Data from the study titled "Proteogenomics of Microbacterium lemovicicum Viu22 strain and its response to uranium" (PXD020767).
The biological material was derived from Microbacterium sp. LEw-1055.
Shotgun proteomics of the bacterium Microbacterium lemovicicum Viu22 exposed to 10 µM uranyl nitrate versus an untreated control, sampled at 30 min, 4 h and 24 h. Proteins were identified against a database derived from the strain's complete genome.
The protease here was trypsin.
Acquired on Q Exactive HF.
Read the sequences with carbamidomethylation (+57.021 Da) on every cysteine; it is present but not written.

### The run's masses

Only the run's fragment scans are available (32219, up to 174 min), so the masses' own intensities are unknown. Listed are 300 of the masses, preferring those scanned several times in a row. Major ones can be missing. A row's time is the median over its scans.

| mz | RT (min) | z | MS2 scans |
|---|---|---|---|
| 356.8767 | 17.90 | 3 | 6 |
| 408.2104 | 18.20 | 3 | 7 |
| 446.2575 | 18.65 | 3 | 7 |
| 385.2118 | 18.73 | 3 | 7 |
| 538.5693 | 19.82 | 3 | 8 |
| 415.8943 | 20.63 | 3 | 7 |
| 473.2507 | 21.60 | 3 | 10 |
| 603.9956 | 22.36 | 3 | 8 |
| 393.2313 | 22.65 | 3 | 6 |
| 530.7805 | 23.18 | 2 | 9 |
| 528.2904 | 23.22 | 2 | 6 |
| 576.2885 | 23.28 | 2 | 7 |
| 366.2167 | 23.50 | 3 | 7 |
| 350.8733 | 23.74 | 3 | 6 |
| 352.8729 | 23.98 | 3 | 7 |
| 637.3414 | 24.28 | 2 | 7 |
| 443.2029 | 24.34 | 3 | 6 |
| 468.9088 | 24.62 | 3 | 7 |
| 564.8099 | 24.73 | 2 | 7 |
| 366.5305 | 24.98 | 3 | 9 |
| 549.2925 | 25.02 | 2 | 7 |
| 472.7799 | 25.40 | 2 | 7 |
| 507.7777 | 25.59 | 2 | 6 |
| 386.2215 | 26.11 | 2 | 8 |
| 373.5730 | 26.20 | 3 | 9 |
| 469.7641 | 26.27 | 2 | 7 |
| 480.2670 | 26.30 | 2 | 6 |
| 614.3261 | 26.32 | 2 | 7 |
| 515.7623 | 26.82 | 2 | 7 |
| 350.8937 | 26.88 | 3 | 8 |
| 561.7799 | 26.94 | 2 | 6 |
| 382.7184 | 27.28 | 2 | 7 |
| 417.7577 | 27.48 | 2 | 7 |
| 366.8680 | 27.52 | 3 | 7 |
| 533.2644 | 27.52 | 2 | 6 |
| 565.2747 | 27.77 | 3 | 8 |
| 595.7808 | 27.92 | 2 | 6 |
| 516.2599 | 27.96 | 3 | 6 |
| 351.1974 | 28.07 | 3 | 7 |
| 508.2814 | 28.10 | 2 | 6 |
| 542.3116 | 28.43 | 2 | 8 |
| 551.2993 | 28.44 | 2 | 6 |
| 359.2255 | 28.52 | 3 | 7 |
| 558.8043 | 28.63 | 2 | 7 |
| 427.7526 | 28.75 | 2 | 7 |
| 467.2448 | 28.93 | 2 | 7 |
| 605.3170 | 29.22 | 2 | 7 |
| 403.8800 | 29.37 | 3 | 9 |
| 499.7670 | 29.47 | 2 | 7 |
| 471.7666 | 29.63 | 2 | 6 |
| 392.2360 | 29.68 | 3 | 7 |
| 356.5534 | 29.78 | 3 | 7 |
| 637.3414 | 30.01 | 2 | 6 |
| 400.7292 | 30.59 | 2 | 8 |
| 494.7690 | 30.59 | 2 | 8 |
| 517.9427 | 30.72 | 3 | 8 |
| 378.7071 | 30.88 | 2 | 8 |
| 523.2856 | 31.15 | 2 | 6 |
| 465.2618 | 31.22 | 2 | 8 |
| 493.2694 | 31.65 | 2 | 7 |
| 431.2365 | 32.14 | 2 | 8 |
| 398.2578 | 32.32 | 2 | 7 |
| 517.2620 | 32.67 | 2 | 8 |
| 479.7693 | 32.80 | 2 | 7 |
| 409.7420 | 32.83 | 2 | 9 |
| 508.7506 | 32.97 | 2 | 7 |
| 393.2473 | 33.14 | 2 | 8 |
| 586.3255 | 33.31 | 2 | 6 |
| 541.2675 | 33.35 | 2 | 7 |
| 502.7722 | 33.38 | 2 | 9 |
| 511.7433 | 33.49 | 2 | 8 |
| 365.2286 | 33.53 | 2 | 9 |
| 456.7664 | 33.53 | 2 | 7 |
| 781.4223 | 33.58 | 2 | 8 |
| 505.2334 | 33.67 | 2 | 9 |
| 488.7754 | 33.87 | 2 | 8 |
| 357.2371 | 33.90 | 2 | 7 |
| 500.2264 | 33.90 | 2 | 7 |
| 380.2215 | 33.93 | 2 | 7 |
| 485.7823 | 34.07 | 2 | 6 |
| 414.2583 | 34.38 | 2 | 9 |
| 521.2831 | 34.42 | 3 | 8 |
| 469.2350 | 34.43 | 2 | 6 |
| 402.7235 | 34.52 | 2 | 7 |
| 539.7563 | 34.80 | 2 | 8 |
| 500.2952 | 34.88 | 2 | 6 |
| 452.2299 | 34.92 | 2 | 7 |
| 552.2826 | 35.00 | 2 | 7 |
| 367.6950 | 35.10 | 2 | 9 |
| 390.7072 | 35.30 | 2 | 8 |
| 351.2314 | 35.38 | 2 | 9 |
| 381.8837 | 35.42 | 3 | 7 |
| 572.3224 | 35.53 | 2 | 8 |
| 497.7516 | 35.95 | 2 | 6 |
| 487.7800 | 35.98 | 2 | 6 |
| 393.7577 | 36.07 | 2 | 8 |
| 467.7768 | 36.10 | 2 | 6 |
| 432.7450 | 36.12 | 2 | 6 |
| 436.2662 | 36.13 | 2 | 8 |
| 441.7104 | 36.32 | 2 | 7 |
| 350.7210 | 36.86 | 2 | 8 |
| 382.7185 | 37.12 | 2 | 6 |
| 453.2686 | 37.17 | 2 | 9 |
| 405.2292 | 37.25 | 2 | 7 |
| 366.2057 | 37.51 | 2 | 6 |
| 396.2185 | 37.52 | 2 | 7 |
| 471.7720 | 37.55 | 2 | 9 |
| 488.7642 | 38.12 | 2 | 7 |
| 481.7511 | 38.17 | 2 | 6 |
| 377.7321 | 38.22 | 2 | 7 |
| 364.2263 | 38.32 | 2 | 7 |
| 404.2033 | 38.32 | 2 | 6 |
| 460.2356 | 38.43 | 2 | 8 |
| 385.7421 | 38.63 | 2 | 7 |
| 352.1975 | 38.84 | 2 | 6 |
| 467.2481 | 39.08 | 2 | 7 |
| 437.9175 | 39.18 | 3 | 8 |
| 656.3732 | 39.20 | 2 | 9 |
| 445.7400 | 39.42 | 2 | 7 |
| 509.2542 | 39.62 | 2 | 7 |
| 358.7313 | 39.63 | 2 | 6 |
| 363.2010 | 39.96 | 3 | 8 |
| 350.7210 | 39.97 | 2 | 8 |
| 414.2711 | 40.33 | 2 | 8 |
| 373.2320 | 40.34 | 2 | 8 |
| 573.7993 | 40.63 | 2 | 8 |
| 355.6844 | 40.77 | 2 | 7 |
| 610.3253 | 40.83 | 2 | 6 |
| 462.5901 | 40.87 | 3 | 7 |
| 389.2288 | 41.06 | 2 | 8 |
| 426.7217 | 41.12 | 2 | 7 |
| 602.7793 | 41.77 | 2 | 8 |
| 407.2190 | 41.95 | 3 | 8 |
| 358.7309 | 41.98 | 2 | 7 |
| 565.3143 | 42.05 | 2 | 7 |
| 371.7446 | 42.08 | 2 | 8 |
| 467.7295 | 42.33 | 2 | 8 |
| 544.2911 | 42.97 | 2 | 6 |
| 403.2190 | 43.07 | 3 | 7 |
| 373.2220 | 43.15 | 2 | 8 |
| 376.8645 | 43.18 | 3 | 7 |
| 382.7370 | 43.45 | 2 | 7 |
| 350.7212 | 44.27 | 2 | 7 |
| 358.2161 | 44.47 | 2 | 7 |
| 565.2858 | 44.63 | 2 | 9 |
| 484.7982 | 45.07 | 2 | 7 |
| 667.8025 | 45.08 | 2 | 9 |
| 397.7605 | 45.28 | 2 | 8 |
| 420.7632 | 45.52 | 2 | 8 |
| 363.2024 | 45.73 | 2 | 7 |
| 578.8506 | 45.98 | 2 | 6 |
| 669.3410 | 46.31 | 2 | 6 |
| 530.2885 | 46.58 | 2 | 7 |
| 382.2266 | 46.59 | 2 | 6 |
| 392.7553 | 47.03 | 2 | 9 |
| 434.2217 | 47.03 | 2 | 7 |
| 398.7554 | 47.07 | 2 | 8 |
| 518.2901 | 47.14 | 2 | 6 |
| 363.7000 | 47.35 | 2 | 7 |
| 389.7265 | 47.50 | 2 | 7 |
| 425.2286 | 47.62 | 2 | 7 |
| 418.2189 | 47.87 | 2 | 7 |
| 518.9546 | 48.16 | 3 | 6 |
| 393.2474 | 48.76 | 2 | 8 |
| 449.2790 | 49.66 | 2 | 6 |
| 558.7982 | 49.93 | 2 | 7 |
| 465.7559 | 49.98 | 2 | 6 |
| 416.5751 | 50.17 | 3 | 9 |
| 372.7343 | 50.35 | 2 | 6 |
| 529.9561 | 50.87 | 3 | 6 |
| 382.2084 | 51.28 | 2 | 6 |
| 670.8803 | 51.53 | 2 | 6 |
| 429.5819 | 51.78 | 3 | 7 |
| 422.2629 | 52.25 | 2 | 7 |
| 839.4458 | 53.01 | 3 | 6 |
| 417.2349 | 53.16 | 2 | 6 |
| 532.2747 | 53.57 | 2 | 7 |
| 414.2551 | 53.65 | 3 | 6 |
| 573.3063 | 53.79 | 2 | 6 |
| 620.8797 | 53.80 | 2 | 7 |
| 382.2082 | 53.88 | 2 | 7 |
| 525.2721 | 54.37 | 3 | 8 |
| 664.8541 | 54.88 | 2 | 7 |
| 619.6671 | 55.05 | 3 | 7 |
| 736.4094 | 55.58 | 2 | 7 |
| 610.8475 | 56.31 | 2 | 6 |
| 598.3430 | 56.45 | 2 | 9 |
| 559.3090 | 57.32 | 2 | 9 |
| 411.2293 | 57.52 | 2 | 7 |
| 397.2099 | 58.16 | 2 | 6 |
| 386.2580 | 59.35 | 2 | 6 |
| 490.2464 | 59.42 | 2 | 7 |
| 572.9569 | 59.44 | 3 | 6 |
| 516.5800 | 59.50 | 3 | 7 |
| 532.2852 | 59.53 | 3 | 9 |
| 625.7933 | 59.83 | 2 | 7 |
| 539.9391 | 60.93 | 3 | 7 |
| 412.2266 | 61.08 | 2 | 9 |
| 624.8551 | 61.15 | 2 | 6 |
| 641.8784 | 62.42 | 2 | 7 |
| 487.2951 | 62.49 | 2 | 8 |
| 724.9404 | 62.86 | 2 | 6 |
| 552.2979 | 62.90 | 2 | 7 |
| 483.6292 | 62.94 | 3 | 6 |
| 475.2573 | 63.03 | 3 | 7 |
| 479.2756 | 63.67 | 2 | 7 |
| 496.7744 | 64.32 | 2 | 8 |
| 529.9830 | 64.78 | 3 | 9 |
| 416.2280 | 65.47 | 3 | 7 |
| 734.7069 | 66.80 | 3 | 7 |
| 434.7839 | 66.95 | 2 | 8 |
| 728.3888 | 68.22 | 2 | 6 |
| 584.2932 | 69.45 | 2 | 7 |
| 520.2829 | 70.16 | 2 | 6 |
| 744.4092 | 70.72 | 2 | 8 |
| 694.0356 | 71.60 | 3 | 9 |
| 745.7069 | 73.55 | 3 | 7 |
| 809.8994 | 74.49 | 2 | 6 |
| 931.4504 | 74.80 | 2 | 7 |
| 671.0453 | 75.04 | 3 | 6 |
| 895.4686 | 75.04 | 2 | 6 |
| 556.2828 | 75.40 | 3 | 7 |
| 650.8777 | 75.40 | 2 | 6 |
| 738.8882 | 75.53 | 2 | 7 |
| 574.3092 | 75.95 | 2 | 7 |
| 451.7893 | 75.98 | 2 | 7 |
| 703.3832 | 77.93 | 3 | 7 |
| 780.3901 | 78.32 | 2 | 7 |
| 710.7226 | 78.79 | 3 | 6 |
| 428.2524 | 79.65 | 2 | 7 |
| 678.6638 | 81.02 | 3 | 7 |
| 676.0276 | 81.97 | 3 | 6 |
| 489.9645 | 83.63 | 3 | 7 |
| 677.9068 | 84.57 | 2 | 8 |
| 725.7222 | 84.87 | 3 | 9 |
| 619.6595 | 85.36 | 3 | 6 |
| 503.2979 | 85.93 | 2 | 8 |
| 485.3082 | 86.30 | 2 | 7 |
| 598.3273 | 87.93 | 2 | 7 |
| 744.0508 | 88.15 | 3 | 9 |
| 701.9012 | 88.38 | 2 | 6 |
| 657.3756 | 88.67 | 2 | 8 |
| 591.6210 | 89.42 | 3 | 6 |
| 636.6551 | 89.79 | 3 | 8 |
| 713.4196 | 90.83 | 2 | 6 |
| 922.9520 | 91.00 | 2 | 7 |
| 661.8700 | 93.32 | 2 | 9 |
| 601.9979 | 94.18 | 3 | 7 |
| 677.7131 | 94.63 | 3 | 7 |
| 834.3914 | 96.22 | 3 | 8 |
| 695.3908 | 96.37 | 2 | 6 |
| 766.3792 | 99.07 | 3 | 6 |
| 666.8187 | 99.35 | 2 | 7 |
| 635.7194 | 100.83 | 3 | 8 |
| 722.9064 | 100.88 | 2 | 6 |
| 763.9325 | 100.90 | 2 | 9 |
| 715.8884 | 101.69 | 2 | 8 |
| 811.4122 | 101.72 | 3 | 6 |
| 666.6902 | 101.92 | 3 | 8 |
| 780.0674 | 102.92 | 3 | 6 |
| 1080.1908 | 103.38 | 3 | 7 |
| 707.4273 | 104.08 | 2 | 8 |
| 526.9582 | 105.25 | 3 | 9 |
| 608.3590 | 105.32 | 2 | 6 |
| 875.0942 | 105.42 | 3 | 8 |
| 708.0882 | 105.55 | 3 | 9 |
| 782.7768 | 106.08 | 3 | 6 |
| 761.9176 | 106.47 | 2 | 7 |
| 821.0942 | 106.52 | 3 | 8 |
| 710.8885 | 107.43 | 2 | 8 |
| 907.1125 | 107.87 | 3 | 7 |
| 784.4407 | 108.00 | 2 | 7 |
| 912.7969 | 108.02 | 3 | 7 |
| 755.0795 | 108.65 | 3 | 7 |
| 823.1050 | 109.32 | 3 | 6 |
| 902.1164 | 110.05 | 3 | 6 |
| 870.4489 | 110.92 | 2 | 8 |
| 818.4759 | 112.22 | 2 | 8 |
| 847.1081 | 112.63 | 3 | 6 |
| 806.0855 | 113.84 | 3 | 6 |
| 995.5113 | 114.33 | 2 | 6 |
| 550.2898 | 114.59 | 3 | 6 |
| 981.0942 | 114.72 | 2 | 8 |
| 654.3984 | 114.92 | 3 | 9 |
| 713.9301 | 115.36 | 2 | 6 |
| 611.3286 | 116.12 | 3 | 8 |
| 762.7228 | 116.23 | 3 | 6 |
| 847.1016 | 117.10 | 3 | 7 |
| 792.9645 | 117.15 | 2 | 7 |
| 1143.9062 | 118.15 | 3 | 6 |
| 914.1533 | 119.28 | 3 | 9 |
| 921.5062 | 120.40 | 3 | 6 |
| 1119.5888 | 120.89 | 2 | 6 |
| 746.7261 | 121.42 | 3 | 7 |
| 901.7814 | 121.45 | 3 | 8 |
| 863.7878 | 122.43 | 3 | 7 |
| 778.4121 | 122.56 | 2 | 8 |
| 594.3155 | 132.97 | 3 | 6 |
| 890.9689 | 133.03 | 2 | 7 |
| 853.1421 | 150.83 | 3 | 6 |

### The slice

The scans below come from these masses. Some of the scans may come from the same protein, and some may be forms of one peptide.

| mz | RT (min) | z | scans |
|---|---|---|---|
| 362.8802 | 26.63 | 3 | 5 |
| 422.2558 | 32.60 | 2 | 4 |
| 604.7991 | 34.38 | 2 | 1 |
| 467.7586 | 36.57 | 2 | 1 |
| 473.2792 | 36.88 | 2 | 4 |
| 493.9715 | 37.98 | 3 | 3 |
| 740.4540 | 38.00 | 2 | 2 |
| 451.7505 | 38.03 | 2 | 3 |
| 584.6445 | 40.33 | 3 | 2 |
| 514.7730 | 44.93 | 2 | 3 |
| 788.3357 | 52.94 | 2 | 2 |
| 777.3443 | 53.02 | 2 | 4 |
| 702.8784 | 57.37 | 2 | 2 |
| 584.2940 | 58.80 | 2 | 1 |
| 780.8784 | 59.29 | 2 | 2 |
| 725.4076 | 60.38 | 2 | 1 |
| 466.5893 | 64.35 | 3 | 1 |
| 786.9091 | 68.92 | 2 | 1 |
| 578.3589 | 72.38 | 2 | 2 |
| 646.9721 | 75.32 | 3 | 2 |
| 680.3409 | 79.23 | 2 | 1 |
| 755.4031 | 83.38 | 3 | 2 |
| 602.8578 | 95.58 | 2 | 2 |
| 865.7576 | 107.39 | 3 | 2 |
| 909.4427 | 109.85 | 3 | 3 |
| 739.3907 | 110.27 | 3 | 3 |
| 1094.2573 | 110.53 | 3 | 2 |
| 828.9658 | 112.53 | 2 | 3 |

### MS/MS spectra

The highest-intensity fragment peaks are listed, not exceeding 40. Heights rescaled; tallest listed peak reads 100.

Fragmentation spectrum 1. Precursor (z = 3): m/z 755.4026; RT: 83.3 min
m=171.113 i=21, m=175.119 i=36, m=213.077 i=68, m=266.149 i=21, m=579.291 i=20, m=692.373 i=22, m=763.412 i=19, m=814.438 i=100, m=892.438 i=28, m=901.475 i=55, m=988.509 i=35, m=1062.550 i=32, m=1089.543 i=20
Ions assigned: 171.113: b(2), 175.119: y(1), 579.291: b(6), 692.373: b(7), 763.412: b(8), 814.438: y(7), 892.438: b(9), 901.475: y(8), 988.509: y(9), 1062.550: b(11), 1089.543: y(10)
Leading candidate: AVAEHAIAELGLTSSPESLVNR
ID confidence: 99%

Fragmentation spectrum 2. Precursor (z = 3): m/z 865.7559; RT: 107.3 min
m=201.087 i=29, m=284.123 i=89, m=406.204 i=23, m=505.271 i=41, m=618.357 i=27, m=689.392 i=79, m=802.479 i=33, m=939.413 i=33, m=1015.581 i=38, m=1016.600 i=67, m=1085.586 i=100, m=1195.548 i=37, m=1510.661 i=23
Ions assigned: 284.123: int(EPG), 406.204: y(4), 505.271: y(5), 618.357: y(6), 689.392: y(7), 802.479: y(8), 1085.586: y(11), 1195.548: b(12), 1510.661: b(14)
Leading candidate: GASIEDAVSHLDWEPGEIAIVGSSR
ID confidence: 90%

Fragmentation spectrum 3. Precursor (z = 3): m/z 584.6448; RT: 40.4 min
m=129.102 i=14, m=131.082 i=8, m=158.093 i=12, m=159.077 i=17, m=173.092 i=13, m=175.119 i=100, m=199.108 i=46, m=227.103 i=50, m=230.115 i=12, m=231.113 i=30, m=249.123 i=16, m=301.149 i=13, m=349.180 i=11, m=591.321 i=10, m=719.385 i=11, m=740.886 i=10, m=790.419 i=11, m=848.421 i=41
Ions assigned: 131.082: a(2), 158.093: y(1)-17, 159.077: b(2), 175.119: y(1), 199.108: int(PE-28), 227.103: int(PE), 740.886: y(13)(2+), 848.421: y(8)
Leading candidate: TGIPEIHRPYAAAAER
ID confidence: 90%

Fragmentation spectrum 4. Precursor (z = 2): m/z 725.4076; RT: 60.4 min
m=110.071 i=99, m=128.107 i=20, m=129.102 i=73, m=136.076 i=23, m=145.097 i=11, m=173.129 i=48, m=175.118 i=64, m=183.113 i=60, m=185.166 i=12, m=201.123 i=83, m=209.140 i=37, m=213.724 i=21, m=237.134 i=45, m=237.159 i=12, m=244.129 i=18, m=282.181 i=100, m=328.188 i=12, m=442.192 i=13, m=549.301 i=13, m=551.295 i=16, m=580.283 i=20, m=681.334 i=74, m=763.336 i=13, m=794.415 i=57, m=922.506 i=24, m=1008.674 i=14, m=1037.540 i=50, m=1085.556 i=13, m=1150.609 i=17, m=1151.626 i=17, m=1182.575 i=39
Ions assigned: 136.076: imm. Y, 173.129: a(2), 175.118: y(1), 183.113: b(2)-18, 201.123: b(2), 244.129: int(DK), 282.181: b(3)-18, 328.188: int(VLD), 580.283: y(5), 681.334: y(6), 794.415: y(7), 922.506: y(8), 1037.540: y(9), 1150.609: y(10)
Leading candidate: VTVLDKLTYAGNR
ID confidence: 99%

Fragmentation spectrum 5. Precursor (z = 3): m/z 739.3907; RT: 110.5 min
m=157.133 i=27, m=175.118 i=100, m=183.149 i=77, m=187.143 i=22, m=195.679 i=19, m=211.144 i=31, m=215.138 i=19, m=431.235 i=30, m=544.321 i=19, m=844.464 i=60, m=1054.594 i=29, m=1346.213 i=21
Ions assigned: 157.133: a(2), 175.118: y(1), 183.149: int(LP-28), 187.143: int(IT-28), 211.144: int(LP), 215.138: int(IT), 431.235: y(4), 544.321: y(5), 844.464: y(8), 1054.594: y(10)
Leading candidate: LAELESFDSGLPITQALGQAR
ID confidence: 90%

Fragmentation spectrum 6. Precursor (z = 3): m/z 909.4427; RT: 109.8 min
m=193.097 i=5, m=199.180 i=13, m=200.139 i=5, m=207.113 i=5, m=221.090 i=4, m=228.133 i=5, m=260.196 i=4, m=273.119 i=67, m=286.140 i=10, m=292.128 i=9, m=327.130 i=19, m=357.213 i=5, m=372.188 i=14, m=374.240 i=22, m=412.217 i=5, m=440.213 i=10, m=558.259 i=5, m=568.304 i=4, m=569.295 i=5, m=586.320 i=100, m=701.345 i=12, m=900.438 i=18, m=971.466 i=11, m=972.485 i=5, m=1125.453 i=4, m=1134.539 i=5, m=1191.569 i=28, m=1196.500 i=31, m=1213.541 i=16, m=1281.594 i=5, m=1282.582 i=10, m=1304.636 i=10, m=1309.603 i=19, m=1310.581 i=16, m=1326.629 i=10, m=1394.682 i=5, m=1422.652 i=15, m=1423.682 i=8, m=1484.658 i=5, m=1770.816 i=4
Ions assigned: 193.097: int(GY-28), 200.139: int(QV-28), 221.090: int(GY), 228.133: int(QV), 260.196: y(2), 273.119: b(3), 286.140: int(VDA), 292.128: int(GYA), 327.130: int(PDN), 357.213: y(3)-17, 372.188: b(4), 374.240: y(3), 440.213: int(PDNL), 558.259: b(6), 568.304: y(5)-18, 569.295: y(5)-17, 586.320: y(5), 701.345: y(6), 900.438: y(8), 971.466: y(9), 1125.453: b(11), 1134.539: y(10), 1191.569: y(11), 1196.500: b(12), 1281.594: a(13), 1304.636: y(12), 1309.603: b(13), 1394.682: a(14), 1422.652: b(14)
Leading candidate: SGQVDAVTTDEAILIGYAAQDPDNLK and a sodium ion in place of a proton (+21.982 Da), position not fixed by the fragments
ID confidence: 90%

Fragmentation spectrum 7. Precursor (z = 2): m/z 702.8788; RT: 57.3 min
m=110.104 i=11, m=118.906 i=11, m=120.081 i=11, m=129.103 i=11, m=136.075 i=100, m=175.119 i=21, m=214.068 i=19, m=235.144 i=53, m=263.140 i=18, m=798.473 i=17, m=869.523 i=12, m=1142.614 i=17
Ions assigned: 136.075: imm. Y, 175.119: y(1), 235.144: a(2), 263.140: b(2), 869.523: y(9), 1142.614: y(12)
Leading candidate: VYSADASGIVAPVR
ID confidence: 90%

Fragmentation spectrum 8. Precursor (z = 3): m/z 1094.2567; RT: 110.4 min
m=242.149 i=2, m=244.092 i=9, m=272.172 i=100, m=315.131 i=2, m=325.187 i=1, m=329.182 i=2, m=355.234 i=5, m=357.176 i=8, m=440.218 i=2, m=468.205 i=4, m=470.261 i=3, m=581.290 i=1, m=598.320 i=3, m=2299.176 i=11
Ions assigned: 242.149: int(LQ), 244.092: int(QD), 272.172: y(2), 315.131: int(QDA), 325.187: int(PAGV), 355.234: b(3), 357.176: int(LQD), 470.261: b(4), 581.290: b(6)-17, 598.320: b(6)
Leading candidate: LLQDAGLPAGVVNVFTTSTSGAVSEPIIRDPR
ID confidence: 60%

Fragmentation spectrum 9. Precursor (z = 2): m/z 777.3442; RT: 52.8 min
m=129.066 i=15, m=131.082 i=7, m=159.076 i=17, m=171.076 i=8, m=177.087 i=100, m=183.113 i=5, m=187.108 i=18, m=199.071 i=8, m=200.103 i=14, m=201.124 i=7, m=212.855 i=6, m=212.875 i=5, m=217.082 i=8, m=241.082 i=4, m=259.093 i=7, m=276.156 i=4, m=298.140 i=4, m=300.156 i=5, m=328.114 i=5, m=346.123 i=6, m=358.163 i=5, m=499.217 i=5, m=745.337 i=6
Ions assigned: 129.066: b(2), 159.076: y(2)-18, 177.087: y(2), 187.108: int(VS), 199.071: int(DT-18), 200.103: b(3), 217.082: int(DT), 241.082: int(EE-18), 259.093: int(EE), 276.156: y(3), 328.114: int(SEE-18), 346.123: int(SEE), 358.163: int(ELD), 499.217: b(6)-18, 745.337: b(8)
Leading candidate: AGASTELDTSSEEVSA
ID confidence: 90%

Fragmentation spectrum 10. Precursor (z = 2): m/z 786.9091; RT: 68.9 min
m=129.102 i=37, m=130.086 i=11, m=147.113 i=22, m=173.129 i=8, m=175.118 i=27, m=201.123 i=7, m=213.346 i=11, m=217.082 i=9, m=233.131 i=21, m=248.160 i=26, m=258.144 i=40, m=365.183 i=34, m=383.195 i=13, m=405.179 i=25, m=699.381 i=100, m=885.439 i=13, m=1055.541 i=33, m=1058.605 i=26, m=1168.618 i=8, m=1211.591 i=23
Ions assigned: 175.118: y(1), 258.144: b(3), 405.179: b(4), 699.381: y(6), 885.439: y(8), 1055.541: y(10), 1168.618: y(11)
Leading candidate: TGVM[Oxidation]IGIADPVEQAR
ID confidence: 90%

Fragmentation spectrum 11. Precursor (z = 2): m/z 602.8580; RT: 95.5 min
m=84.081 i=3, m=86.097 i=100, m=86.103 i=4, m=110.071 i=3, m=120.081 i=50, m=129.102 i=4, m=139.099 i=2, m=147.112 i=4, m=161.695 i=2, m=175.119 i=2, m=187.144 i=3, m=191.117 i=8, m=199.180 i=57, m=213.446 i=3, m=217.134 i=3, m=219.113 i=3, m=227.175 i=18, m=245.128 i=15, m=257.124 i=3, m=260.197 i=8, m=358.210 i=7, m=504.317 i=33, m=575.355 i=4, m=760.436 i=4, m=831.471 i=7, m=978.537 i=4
Ions assigned: 84.081: imm. K-17, 86.097: imm. L/I, 120.081: imm. F, 129.102: y(1)-18, 147.112: y(1), 191.117: int(FA-28), 199.180: a(2), 217.134: int(PF-28), 219.113: int(FA), 227.175: b(2), 245.128: int(PF), 257.124: int(ANA), 260.197: y(2), 358.210: int(PFL), 504.317: y(4), 575.355: y(5), 760.436: y(7), 831.471: y(8), 978.537: y(9)
Leading candidate: LIFANAAPFLK
ID confidence: 99%

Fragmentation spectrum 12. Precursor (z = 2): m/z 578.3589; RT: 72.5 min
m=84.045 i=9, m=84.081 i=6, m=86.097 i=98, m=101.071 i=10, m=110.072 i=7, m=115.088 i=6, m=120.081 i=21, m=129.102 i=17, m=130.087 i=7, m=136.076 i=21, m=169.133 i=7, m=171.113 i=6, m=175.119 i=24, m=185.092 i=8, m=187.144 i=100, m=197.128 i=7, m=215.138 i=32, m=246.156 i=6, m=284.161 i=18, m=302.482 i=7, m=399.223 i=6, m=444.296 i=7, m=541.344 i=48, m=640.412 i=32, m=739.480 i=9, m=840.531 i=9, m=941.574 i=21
Ions assigned: 86.097: imm. L/I, 171.113: int(IG), 175.119: y(1), 187.144: a(2), 197.128: b(2)-18, 215.138: b(2), 399.223: b(4)-18, 444.296: y(4), 541.344: y(5), 640.412: y(6), 739.480: y(7), 840.531: y(8), 941.574: y(9)
Leading candidate: TLTTVVPVIGR
ID confidence: 99%

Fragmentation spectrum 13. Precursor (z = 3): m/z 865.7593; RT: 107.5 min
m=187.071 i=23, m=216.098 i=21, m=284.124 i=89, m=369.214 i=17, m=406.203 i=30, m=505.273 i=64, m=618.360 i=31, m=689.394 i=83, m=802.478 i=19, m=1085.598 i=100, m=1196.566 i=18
The same precursor as scan 2 and at about the same time. Recurring here: that scan's y(4), y(5), y(6), y(7), y(8) and y(11).
Ions assigned: 187.071: int(DA), 216.098: b(3), 284.124: int(EPG), 406.203: y(4), 505.273: y(5), 618.360: y(6), 689.394: y(7), 802.478: y(8), 1085.598: y(11)
Leading candidate: GASIEDAVSHLDWEPGEIAIVGSSR
ID confidence: 90%

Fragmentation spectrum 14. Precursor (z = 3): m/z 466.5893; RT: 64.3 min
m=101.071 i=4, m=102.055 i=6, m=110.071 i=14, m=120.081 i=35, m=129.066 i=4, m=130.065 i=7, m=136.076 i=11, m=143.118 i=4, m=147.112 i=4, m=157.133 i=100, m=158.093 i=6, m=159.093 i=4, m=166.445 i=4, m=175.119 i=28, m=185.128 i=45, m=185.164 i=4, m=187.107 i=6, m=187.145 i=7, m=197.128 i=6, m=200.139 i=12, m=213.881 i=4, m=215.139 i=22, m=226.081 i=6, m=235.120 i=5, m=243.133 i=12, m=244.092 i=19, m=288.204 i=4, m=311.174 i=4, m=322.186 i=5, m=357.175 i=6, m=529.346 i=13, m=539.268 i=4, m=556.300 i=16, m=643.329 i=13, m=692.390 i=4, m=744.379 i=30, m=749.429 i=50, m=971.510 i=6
Ions assigned: 102.055: imm. E, 110.071: imm. H, 120.081: imm. F, 157.133: a(2), 158.093: y(1)-17, 175.119: y(1), 185.128: b(2), 187.145: int(IT-28), 197.128: int(IT-18), 215.139: int(IT), 226.081: int(EN-18), 235.120: int(PH), 243.133: int(IE), 244.092: int(EN), 322.186: y(2), 357.175: int(IEN), 539.268: y(4)-17, 556.300: y(4), 643.329: y(5), 744.379: y(6), 971.510: y(8)
Leading candidate: LAIENITSPHFR
ID confidence: 99%

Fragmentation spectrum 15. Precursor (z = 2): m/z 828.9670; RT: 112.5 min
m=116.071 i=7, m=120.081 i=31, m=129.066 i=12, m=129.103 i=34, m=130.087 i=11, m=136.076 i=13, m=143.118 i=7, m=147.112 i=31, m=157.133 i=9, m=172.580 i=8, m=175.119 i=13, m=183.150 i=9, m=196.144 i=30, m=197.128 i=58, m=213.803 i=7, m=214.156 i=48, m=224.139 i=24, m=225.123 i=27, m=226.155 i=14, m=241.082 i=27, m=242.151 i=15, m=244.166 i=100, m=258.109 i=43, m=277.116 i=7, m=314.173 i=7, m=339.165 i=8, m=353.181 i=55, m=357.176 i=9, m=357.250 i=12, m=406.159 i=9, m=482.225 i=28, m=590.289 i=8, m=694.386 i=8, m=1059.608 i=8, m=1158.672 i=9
Ions assigned: 120.081: imm. F, 129.103: y(1)-18, 130.087: y(1)-17, 147.112: y(1), 214.156: a(2), 224.139: b(2)-18, 225.123: b(2)-17, 226.155: y(2)-18, 242.151: b(2), 244.166: y(2), 258.109: int(QE), 314.173: int(ELA), 339.165: int(QEV-18), 353.181: b(3)-17, 357.176: int(QEV), 357.250: y(3), 406.159: int(FEE), 482.225: b(4)-17, 694.386: b(6)-17, 1059.608: y(9), 1158.672: y(10)
Leading candidate: QLQEVLFEELALPK
ID confidence: 90%

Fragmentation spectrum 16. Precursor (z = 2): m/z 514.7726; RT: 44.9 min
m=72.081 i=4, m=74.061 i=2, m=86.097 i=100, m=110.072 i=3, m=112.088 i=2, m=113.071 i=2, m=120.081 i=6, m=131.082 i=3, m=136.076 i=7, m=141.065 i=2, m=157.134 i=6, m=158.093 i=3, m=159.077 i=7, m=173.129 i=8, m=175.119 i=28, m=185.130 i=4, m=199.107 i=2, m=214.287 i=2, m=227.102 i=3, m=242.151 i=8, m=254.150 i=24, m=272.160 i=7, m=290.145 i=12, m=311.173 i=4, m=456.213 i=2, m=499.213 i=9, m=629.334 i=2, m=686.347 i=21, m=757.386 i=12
Ions assigned: 86.097: imm. L/I, 112.088: imm. R-17, 131.082: a(2), 141.065: b(2)-18, 157.134: int(LA-28), 158.093: y(1)-17, 159.077: b(2), 175.119: y(1), 185.130: int(LA), 199.107: int(PE-28), 227.102: int(PE), 242.151: int(LAG), 254.150: b(3)-18, 272.160: b(3), 290.145: y(2), 499.213: y(4)-17, 629.334: y(5), 686.347: y(6), 757.386: y(7)
Leading candidate: ASLAGLPEDR
ID confidence: 99%

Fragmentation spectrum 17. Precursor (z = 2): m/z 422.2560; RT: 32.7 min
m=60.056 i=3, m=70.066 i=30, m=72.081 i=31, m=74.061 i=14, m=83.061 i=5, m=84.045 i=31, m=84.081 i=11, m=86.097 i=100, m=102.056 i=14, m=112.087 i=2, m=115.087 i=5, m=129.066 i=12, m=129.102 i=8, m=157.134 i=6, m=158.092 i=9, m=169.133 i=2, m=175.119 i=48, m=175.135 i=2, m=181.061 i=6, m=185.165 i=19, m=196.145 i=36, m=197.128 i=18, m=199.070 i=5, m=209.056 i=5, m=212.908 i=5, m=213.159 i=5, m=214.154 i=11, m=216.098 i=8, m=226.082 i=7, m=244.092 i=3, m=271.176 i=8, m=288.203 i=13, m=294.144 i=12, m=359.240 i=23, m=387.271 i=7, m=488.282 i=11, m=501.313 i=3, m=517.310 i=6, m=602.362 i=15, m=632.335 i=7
Ions assigned: 72.081: imm. V, 74.061: imm. T, 84.045: imm. Q-17, 86.097: imm. L/I, 112.087: imm. R-17, 158.092: y(1)-17, 175.119: y(1), 185.165: int(VL-28), 213.159: int(VL), 214.154: a(2), 216.098: int(TN), 271.176: y(2)-17, 288.203: y(2), 387.271: y(3), 501.313: y(4), 602.362: y(5)
Leading candidate: QITNVLR
ID confidence: 50%
Also possible: QITNVIR (prob. 50%)

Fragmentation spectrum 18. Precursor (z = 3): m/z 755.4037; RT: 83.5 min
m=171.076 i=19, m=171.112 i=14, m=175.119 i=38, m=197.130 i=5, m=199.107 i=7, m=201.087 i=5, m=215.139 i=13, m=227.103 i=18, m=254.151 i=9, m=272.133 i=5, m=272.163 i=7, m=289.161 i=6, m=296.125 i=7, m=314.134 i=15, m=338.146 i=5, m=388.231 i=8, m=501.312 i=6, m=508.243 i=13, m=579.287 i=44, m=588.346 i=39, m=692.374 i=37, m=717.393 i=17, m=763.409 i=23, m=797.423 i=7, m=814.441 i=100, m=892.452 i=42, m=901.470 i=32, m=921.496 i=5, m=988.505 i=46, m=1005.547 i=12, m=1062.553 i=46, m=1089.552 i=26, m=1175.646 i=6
Same precursor as scan 1 and at about the same time. Recurring here: that scan's b(8), b(9), b(11), y(1), y(7), y(8), y(9) and y(10).
Ions assigned: 171.112: b(2), 175.119: y(1), 197.130: int(LT-18), 199.107: int(PE-28), 201.087: int(AE), 215.139: int(LT), 227.103: int(PE), 254.151: int(GLT-18), 272.133: y(2)-17, 272.163: int(GLT), 289.161: y(2), 296.125: int(SPE-18), 314.134: int(SPE), 338.146: int(AEH), 388.231: y(3), 501.312: y(4), 508.243: b(5), 579.287: b(6), 588.346: y(5), 692.374: b(7), 717.393: y(6), 763.409: b(8), 797.423: y(7)-17, 814.441: y(7), 892.452: b(9), 901.470: y(8), 988.505: y(9), 1005.547: b(10), 1062.553: b(11), 1089.552: y(10), 1175.646: b(12)
Leading candidate: AVAEHAIAELGLTSSPESLVNR
ID confidence: 99%

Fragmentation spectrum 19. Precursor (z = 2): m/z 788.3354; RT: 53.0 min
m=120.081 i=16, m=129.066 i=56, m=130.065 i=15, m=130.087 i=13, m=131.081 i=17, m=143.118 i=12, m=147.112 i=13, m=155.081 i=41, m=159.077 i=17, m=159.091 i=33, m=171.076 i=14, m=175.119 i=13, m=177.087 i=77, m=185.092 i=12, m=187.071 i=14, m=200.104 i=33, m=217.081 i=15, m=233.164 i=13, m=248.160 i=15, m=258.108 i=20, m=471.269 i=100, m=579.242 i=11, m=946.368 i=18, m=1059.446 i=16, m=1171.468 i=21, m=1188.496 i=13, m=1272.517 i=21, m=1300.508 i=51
Compared with scan 9, this peptide measures about 21.98 Da heavier. The peaks in common include that scan's b(2), b(3) and y(2).
Ions assigned: 129.066: b(2), 159.077: y(2)-18, 177.087: y(2), 200.104: b(3), 217.081: int(SE), 946.368: y(9), 1059.446: y(10), 1171.468: b(12), 1188.496: y(11), 1272.517: a(13), 1300.508: b(13)
Leading candidate: AGASTELDTSSEEVSA with a sodium ion in place of a proton (+21.982 Da) (unlocalised)
ID confidence: 90%

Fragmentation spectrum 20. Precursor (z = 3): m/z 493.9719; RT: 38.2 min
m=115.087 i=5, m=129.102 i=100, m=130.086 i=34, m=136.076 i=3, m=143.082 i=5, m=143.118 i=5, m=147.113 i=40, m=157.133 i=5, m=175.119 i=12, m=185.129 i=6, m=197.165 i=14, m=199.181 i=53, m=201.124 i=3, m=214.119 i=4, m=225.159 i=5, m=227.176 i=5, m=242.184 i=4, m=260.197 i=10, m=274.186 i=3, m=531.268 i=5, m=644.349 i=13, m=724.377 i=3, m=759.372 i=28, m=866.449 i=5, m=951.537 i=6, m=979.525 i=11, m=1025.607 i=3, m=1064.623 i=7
Ions assigned: 129.102: y(1)-18, 130.086: y(1)-17, 147.113: y(1), 214.119: int(AAA), 225.159: b(2)-17, 242.184: b(2), 260.197: y(2), 1025.607: y(9)
Leading candidate: KLAAAVDRPNALIK
ID confidence: 90%

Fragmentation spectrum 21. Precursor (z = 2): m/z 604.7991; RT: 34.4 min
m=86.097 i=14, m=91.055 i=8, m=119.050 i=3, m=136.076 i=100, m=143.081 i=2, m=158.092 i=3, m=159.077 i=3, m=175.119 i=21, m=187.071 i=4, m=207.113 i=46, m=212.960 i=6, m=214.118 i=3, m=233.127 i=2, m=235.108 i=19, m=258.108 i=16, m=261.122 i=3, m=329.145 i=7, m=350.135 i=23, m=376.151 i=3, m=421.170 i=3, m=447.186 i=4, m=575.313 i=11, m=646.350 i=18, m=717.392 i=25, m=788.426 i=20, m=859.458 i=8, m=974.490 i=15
Ions assigned: 86.097: imm. L/I, 136.076: imm. Y, 143.081: int(AA), 158.092: y(1)-17, 159.077: int(GT), 175.119: y(1), 187.071: int(AD), 207.113: a(2), 214.118: int(AAA), 235.108: b(2), 258.108: int(ADA), 329.145: int(ADAA), 350.135: b(3), 421.170: b(4), 575.313: y(5), 646.350: y(6), 717.392: y(7), 788.426: y(8), 859.458: y(9), 974.490: y(10)
Leading candidate: YADAAAAGTIER
ID confidence: 99%

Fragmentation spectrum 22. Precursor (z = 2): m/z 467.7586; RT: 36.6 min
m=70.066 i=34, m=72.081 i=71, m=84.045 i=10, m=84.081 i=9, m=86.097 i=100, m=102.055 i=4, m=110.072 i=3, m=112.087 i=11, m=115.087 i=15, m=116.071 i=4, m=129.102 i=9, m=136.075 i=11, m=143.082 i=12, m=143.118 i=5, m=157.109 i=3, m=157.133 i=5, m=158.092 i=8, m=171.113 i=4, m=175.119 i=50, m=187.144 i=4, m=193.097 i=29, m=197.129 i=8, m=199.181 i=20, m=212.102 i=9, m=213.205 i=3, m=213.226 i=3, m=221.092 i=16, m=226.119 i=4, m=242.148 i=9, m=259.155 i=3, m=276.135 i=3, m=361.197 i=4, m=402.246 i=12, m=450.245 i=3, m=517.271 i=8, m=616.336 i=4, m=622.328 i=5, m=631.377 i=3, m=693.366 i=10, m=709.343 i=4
Ions assigned: 72.081: imm. V, 112.087: imm. R-17, 115.087: a(2), 143.082: b(2), 157.109: y(1)-18, 158.092: y(1)-17, 175.119: y(1), 242.148: b(3), 276.135: int(FAG), 450.245: y(4), 622.328: y(6), 693.366: y(7)
Leading candidate: AAVATAFAGR
ID confidence: 99%

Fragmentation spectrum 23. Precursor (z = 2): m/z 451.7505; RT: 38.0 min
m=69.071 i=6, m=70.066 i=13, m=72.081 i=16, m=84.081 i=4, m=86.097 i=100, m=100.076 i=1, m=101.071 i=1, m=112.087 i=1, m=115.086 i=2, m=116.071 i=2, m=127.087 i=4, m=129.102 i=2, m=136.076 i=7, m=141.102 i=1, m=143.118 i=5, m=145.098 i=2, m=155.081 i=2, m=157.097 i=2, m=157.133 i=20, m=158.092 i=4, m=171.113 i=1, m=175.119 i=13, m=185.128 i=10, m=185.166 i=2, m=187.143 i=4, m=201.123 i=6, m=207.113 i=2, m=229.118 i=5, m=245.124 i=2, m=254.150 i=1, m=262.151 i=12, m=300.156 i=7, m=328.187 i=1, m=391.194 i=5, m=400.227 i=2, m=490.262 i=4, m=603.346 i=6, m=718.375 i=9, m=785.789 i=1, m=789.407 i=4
Ions assigned: 72.081: imm. V, 86.097: imm. L/I, 112.087: imm. R-17, 157.133: a(2), 158.092: y(1)-17, 175.119: y(1), 185.128: b(2), 201.123: int(DI-28), 229.118: int(DI), 245.124: y(2)-17, 262.151: y(2), 300.156: b(3), 328.187: int(DIV), 391.194: y(3), 490.262: y(4), 603.346: y(5), 718.375: y(6), 789.407: y(7)
Leading candidate: IADIVESR
ID confidence: 50%
Also possible: IADLVESR (prob. 50%)

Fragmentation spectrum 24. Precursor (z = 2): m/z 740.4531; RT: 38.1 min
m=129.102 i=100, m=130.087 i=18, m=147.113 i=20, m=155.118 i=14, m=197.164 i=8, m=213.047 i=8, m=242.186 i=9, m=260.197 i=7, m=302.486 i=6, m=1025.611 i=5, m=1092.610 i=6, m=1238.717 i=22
The same neutral mass as scan 20, in a different charge state and at about the same time. Shared peaks include scan 20's b(2), y(1), y(2) and y(9).
Ions assigned: 129.102: y(1)-18, 130.087: y(1)-17, 147.113: y(1), 242.186: b(2), 260.197: y(2), 1025.611: y(9), 1238.717: y(12)
Leading candidate: KLAAAVDRPNALIK
ID confidence: 90%

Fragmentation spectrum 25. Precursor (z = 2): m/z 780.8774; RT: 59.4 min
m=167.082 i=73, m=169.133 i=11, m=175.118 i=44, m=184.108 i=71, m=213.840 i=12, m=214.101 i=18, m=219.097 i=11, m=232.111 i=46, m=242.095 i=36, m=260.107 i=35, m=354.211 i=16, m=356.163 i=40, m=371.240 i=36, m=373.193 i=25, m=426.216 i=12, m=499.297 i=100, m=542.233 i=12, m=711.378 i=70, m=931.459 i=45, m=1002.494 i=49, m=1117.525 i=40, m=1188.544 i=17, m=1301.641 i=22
Ions assigned: 175.118: y(1), 232.111: a(2), 242.095: b(2)-18, 260.107: b(2), 354.211: y(3)-17, 356.163: b(3)-17, 371.240: y(3), 373.193: b(3), 426.216: b(4)-18, 499.297: y(5), 542.233: b(5)-17, 711.378: y(7), 931.459: y(9), 1002.494: y(10), 1117.525: y(11), 1188.544: y(12), 1301.641: y(13)
Leading candidate: QMLADAGYPDGAPVR
ID confidence: 99%

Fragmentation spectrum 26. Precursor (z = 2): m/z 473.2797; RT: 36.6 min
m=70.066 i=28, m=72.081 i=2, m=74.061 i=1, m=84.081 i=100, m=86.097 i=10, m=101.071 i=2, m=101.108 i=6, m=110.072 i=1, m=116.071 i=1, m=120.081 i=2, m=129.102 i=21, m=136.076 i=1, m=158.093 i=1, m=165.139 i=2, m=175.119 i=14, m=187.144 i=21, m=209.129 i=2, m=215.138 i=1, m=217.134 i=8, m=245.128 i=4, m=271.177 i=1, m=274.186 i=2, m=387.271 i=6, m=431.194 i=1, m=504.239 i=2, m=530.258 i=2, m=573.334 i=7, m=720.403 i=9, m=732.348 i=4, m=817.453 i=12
Ions assigned: 70.066: imm. P, 72.081: imm. V, 84.081: imm. K-17, 86.097: imm. L/I, 101.108: a(1), 120.081: imm. F, 158.093: y(1)-17, 175.119: y(1), 209.129: b(2)-17, 271.177: y(2)-17, 387.271: y(3), 431.194: int(PFAD), 530.258: int(PFADV), 573.334: y(5), 720.403: y(6), 817.453: y(7)
Leading candidate: KPFADVIR
ID confidence: 99%

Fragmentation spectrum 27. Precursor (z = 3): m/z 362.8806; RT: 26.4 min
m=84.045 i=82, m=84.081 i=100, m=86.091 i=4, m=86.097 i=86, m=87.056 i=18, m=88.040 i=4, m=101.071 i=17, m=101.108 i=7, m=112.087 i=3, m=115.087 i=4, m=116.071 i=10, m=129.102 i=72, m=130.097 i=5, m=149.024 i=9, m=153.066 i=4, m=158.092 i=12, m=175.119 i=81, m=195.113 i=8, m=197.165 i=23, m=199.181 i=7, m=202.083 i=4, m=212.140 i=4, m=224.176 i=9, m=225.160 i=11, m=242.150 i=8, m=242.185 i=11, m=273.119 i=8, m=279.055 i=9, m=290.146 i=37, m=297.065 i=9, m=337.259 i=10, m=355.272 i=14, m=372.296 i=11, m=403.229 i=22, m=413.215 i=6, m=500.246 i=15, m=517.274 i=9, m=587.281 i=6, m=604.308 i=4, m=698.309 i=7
Ions assigned: 84.045: imm. Q-17, 84.081: imm. K-17, 86.097: imm. L/I, 87.056: imm. N, 88.040: imm. D, 101.071: imm. Q, 101.108: a(1), 112.087: imm. R-17, 158.092: y(1)-17, 175.119: y(1), 202.083: int(SN), 224.176: b(2)-18, 225.160: b(2)-17, 242.150: int(LQ), 242.185: b(2), 273.119: y(2)-17, 290.146: y(2), 337.259: b(3)-18, 355.272: b(3), 403.229: y(3), 500.246: y(4)-17, 517.274: y(4), 587.281: y(5)-17, 604.308: y(5)
Leading candidate: KLLQSNLDR
ID confidence: 99%

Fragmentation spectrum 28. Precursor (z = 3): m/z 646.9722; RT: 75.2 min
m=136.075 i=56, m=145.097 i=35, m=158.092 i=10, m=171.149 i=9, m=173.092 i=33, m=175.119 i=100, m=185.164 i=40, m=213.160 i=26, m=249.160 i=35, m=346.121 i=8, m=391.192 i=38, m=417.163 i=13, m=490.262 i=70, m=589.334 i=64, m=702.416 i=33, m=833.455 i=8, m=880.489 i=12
Ions assigned: 145.097: a(2), 158.092: y(1)-17, 173.092: b(2), 175.119: y(1), 185.164: int(LV-28), 213.160: int(LV), 391.192: y(3), 417.163: b(4), 490.262: y(4), 589.334: y(5), 702.416: y(6), 833.455: y(7)
Leading candidate: TAEDVGSTTEDMLVVSER
ID confidence: 90%

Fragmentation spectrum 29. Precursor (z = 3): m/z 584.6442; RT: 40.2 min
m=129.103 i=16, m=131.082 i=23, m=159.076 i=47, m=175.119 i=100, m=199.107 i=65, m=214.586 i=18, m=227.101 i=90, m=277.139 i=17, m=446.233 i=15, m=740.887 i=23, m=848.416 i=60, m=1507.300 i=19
Same precursor as scan 3 and at about the same time. Shared peaks include scan 3's b(2), y(1), y(8) and y(13)(2+).
Ions assigned: 131.082: a(2), 159.076: b(2), 175.119: y(1), 199.107: int(PE-28), 227.101: int(PE), 446.233: y(4), 740.887: y(13)(2+), 848.416: y(8)
Leading candidate: TGIPEIHRPYAAAAER
ID confidence: 90%

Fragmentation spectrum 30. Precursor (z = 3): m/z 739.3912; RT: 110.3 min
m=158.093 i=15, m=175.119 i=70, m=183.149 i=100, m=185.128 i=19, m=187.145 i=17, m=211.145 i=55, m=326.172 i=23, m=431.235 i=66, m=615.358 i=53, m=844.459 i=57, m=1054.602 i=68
Same precursor as scan 5 and at about the same time. Recurring here: that scan's y(1), y(4), y(8) and y(10).
Ions assigned: 158.093: y(1)-17, 175.119: y(1), 183.149: int(LP-28), 185.128: b(2), 211.145: int(LP), 431.235: y(4), 615.358: y(6), 844.459: y(8), 1054.602: y(10)
Leading candidate: LAELESFDSGLPITQALGQAR
ID confidence: 90%

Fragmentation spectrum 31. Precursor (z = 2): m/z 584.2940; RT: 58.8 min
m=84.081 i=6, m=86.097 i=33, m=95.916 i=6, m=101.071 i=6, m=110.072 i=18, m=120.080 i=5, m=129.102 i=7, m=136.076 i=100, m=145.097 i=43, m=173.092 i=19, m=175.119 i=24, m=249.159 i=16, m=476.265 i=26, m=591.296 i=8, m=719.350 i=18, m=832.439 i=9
Ions assigned: 86.097: imm. L/I, 101.071: imm. Q, 136.076: imm. Y, 145.097: a(2), 173.092: b(2), 175.119: y(1), 476.265: y(4), 591.296: y(5), 719.350: y(6), 832.439: y(7)
Leading candidate: TAYLQDGMLR
ID confidence: 99%

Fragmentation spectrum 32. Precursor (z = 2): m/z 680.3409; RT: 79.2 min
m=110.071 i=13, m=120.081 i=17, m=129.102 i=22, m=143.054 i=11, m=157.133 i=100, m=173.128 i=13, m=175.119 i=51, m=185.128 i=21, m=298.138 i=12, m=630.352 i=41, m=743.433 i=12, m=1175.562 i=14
Ions assigned: 157.133: a(2), 175.119: y(1), 185.128: b(2), 630.352: y(6), 743.433: y(7), 1175.562: y(11)
Leading candidate: ALSDDDLGALVDR
ID confidence: 90%

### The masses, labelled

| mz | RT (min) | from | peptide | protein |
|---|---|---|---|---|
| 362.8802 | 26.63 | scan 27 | KLLQSNLDR | - |
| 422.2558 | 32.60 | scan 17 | QITNVLR (I or L uncertain) | dTDP-glucose 4,6-dehydratase (A0A147EVQ8) |
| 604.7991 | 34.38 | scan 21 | YADAAAAGTIER | - |
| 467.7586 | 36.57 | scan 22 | AAVATAFAGR | - |
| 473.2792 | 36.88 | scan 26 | KPFADVIR | - |
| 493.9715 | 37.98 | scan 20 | KLAAAVDRPNALIK | - |
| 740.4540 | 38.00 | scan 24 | KLAAAVDRPNALIK | - |
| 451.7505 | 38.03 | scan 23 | IADIVESR (I or L uncertain) | Aldehyde dehydrogenase (A0A4Y3QGM3) |
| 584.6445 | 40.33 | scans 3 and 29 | TGIPEIHRPYAAAAER | - |
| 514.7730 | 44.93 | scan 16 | ASLAGLPEDR | dTDP-glucose 4,6-dehydratase (A0A147EVQ8) |
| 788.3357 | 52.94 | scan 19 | AGASTELDTSSEEVSA with a sodium ion in place of a proton (+21.982 Da) (unlocalised) | - |
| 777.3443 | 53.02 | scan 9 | AGASTELDTSSEEVSA | - |
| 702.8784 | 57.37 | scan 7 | VYSADASGIVAPVR | - |
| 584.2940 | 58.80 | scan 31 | TAYLQDGMLR | - |
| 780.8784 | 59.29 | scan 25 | QMLADAGYPDGAPVR | - |
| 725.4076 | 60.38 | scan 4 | VTVLDKLTYAGNR | dTDP-glucose 4,6-dehydratase (A0A147EVQ8) |
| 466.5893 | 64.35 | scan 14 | LAIENITSPHFR | - |
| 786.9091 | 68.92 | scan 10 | TGVM[Oxidation]IGIADPVEQAR | - |
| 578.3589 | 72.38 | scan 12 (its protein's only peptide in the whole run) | TLTTVVPVIGR | murE (rests on one peptide) |
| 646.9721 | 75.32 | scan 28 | TAEDVGSTTEDMLVVSER | - |
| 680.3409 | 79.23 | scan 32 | ALSDDDLGALVDR | - |
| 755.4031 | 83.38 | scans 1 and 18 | AVAEHAIAELGLTSSPESLVNR | - |
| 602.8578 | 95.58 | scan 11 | LIFANAAPFLK | Aldehyde dehydrogenase (A0A4Y3QGM3) |
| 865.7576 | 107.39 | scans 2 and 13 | GASIEDAVSHLDWEPGEIAIVGSSR | - |
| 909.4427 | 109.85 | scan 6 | SGQVDAVTTDEAILIGYAAQDPDNLK plus a sodium ion in place of a proton (+21.982 Da), site not determined | - |
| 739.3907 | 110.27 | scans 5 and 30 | LAELESFDSGLPITQALGQAR | Aldehyde dehydrogenase (A0A4Y3QGM3) |
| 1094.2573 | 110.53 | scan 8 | LLQDAGLPAGVVNVFTTSTSGAVSEPIIRDPR (uncertain) | - |
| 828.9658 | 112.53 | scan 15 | QLQEVLFEELALPK | - |

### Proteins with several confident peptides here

- Scans 4, 16 and 17: 3 peptides of dTDP-glucose 4,6-dehydratase (NS220_11990, A0A147EVQ8, Microbacterium testaceum). These scans cover residues 29-51 and 192-198 of its 332 residues.
- Scans 5, 11, 23 and 30: 3 peptides of Aldehyde dehydrogenase (MTE01_02570, A0A4Y3QGM3, Microbacterium testaceum). These scans cover residues 83-90, 94-114 and 243-253 of its 500 residues.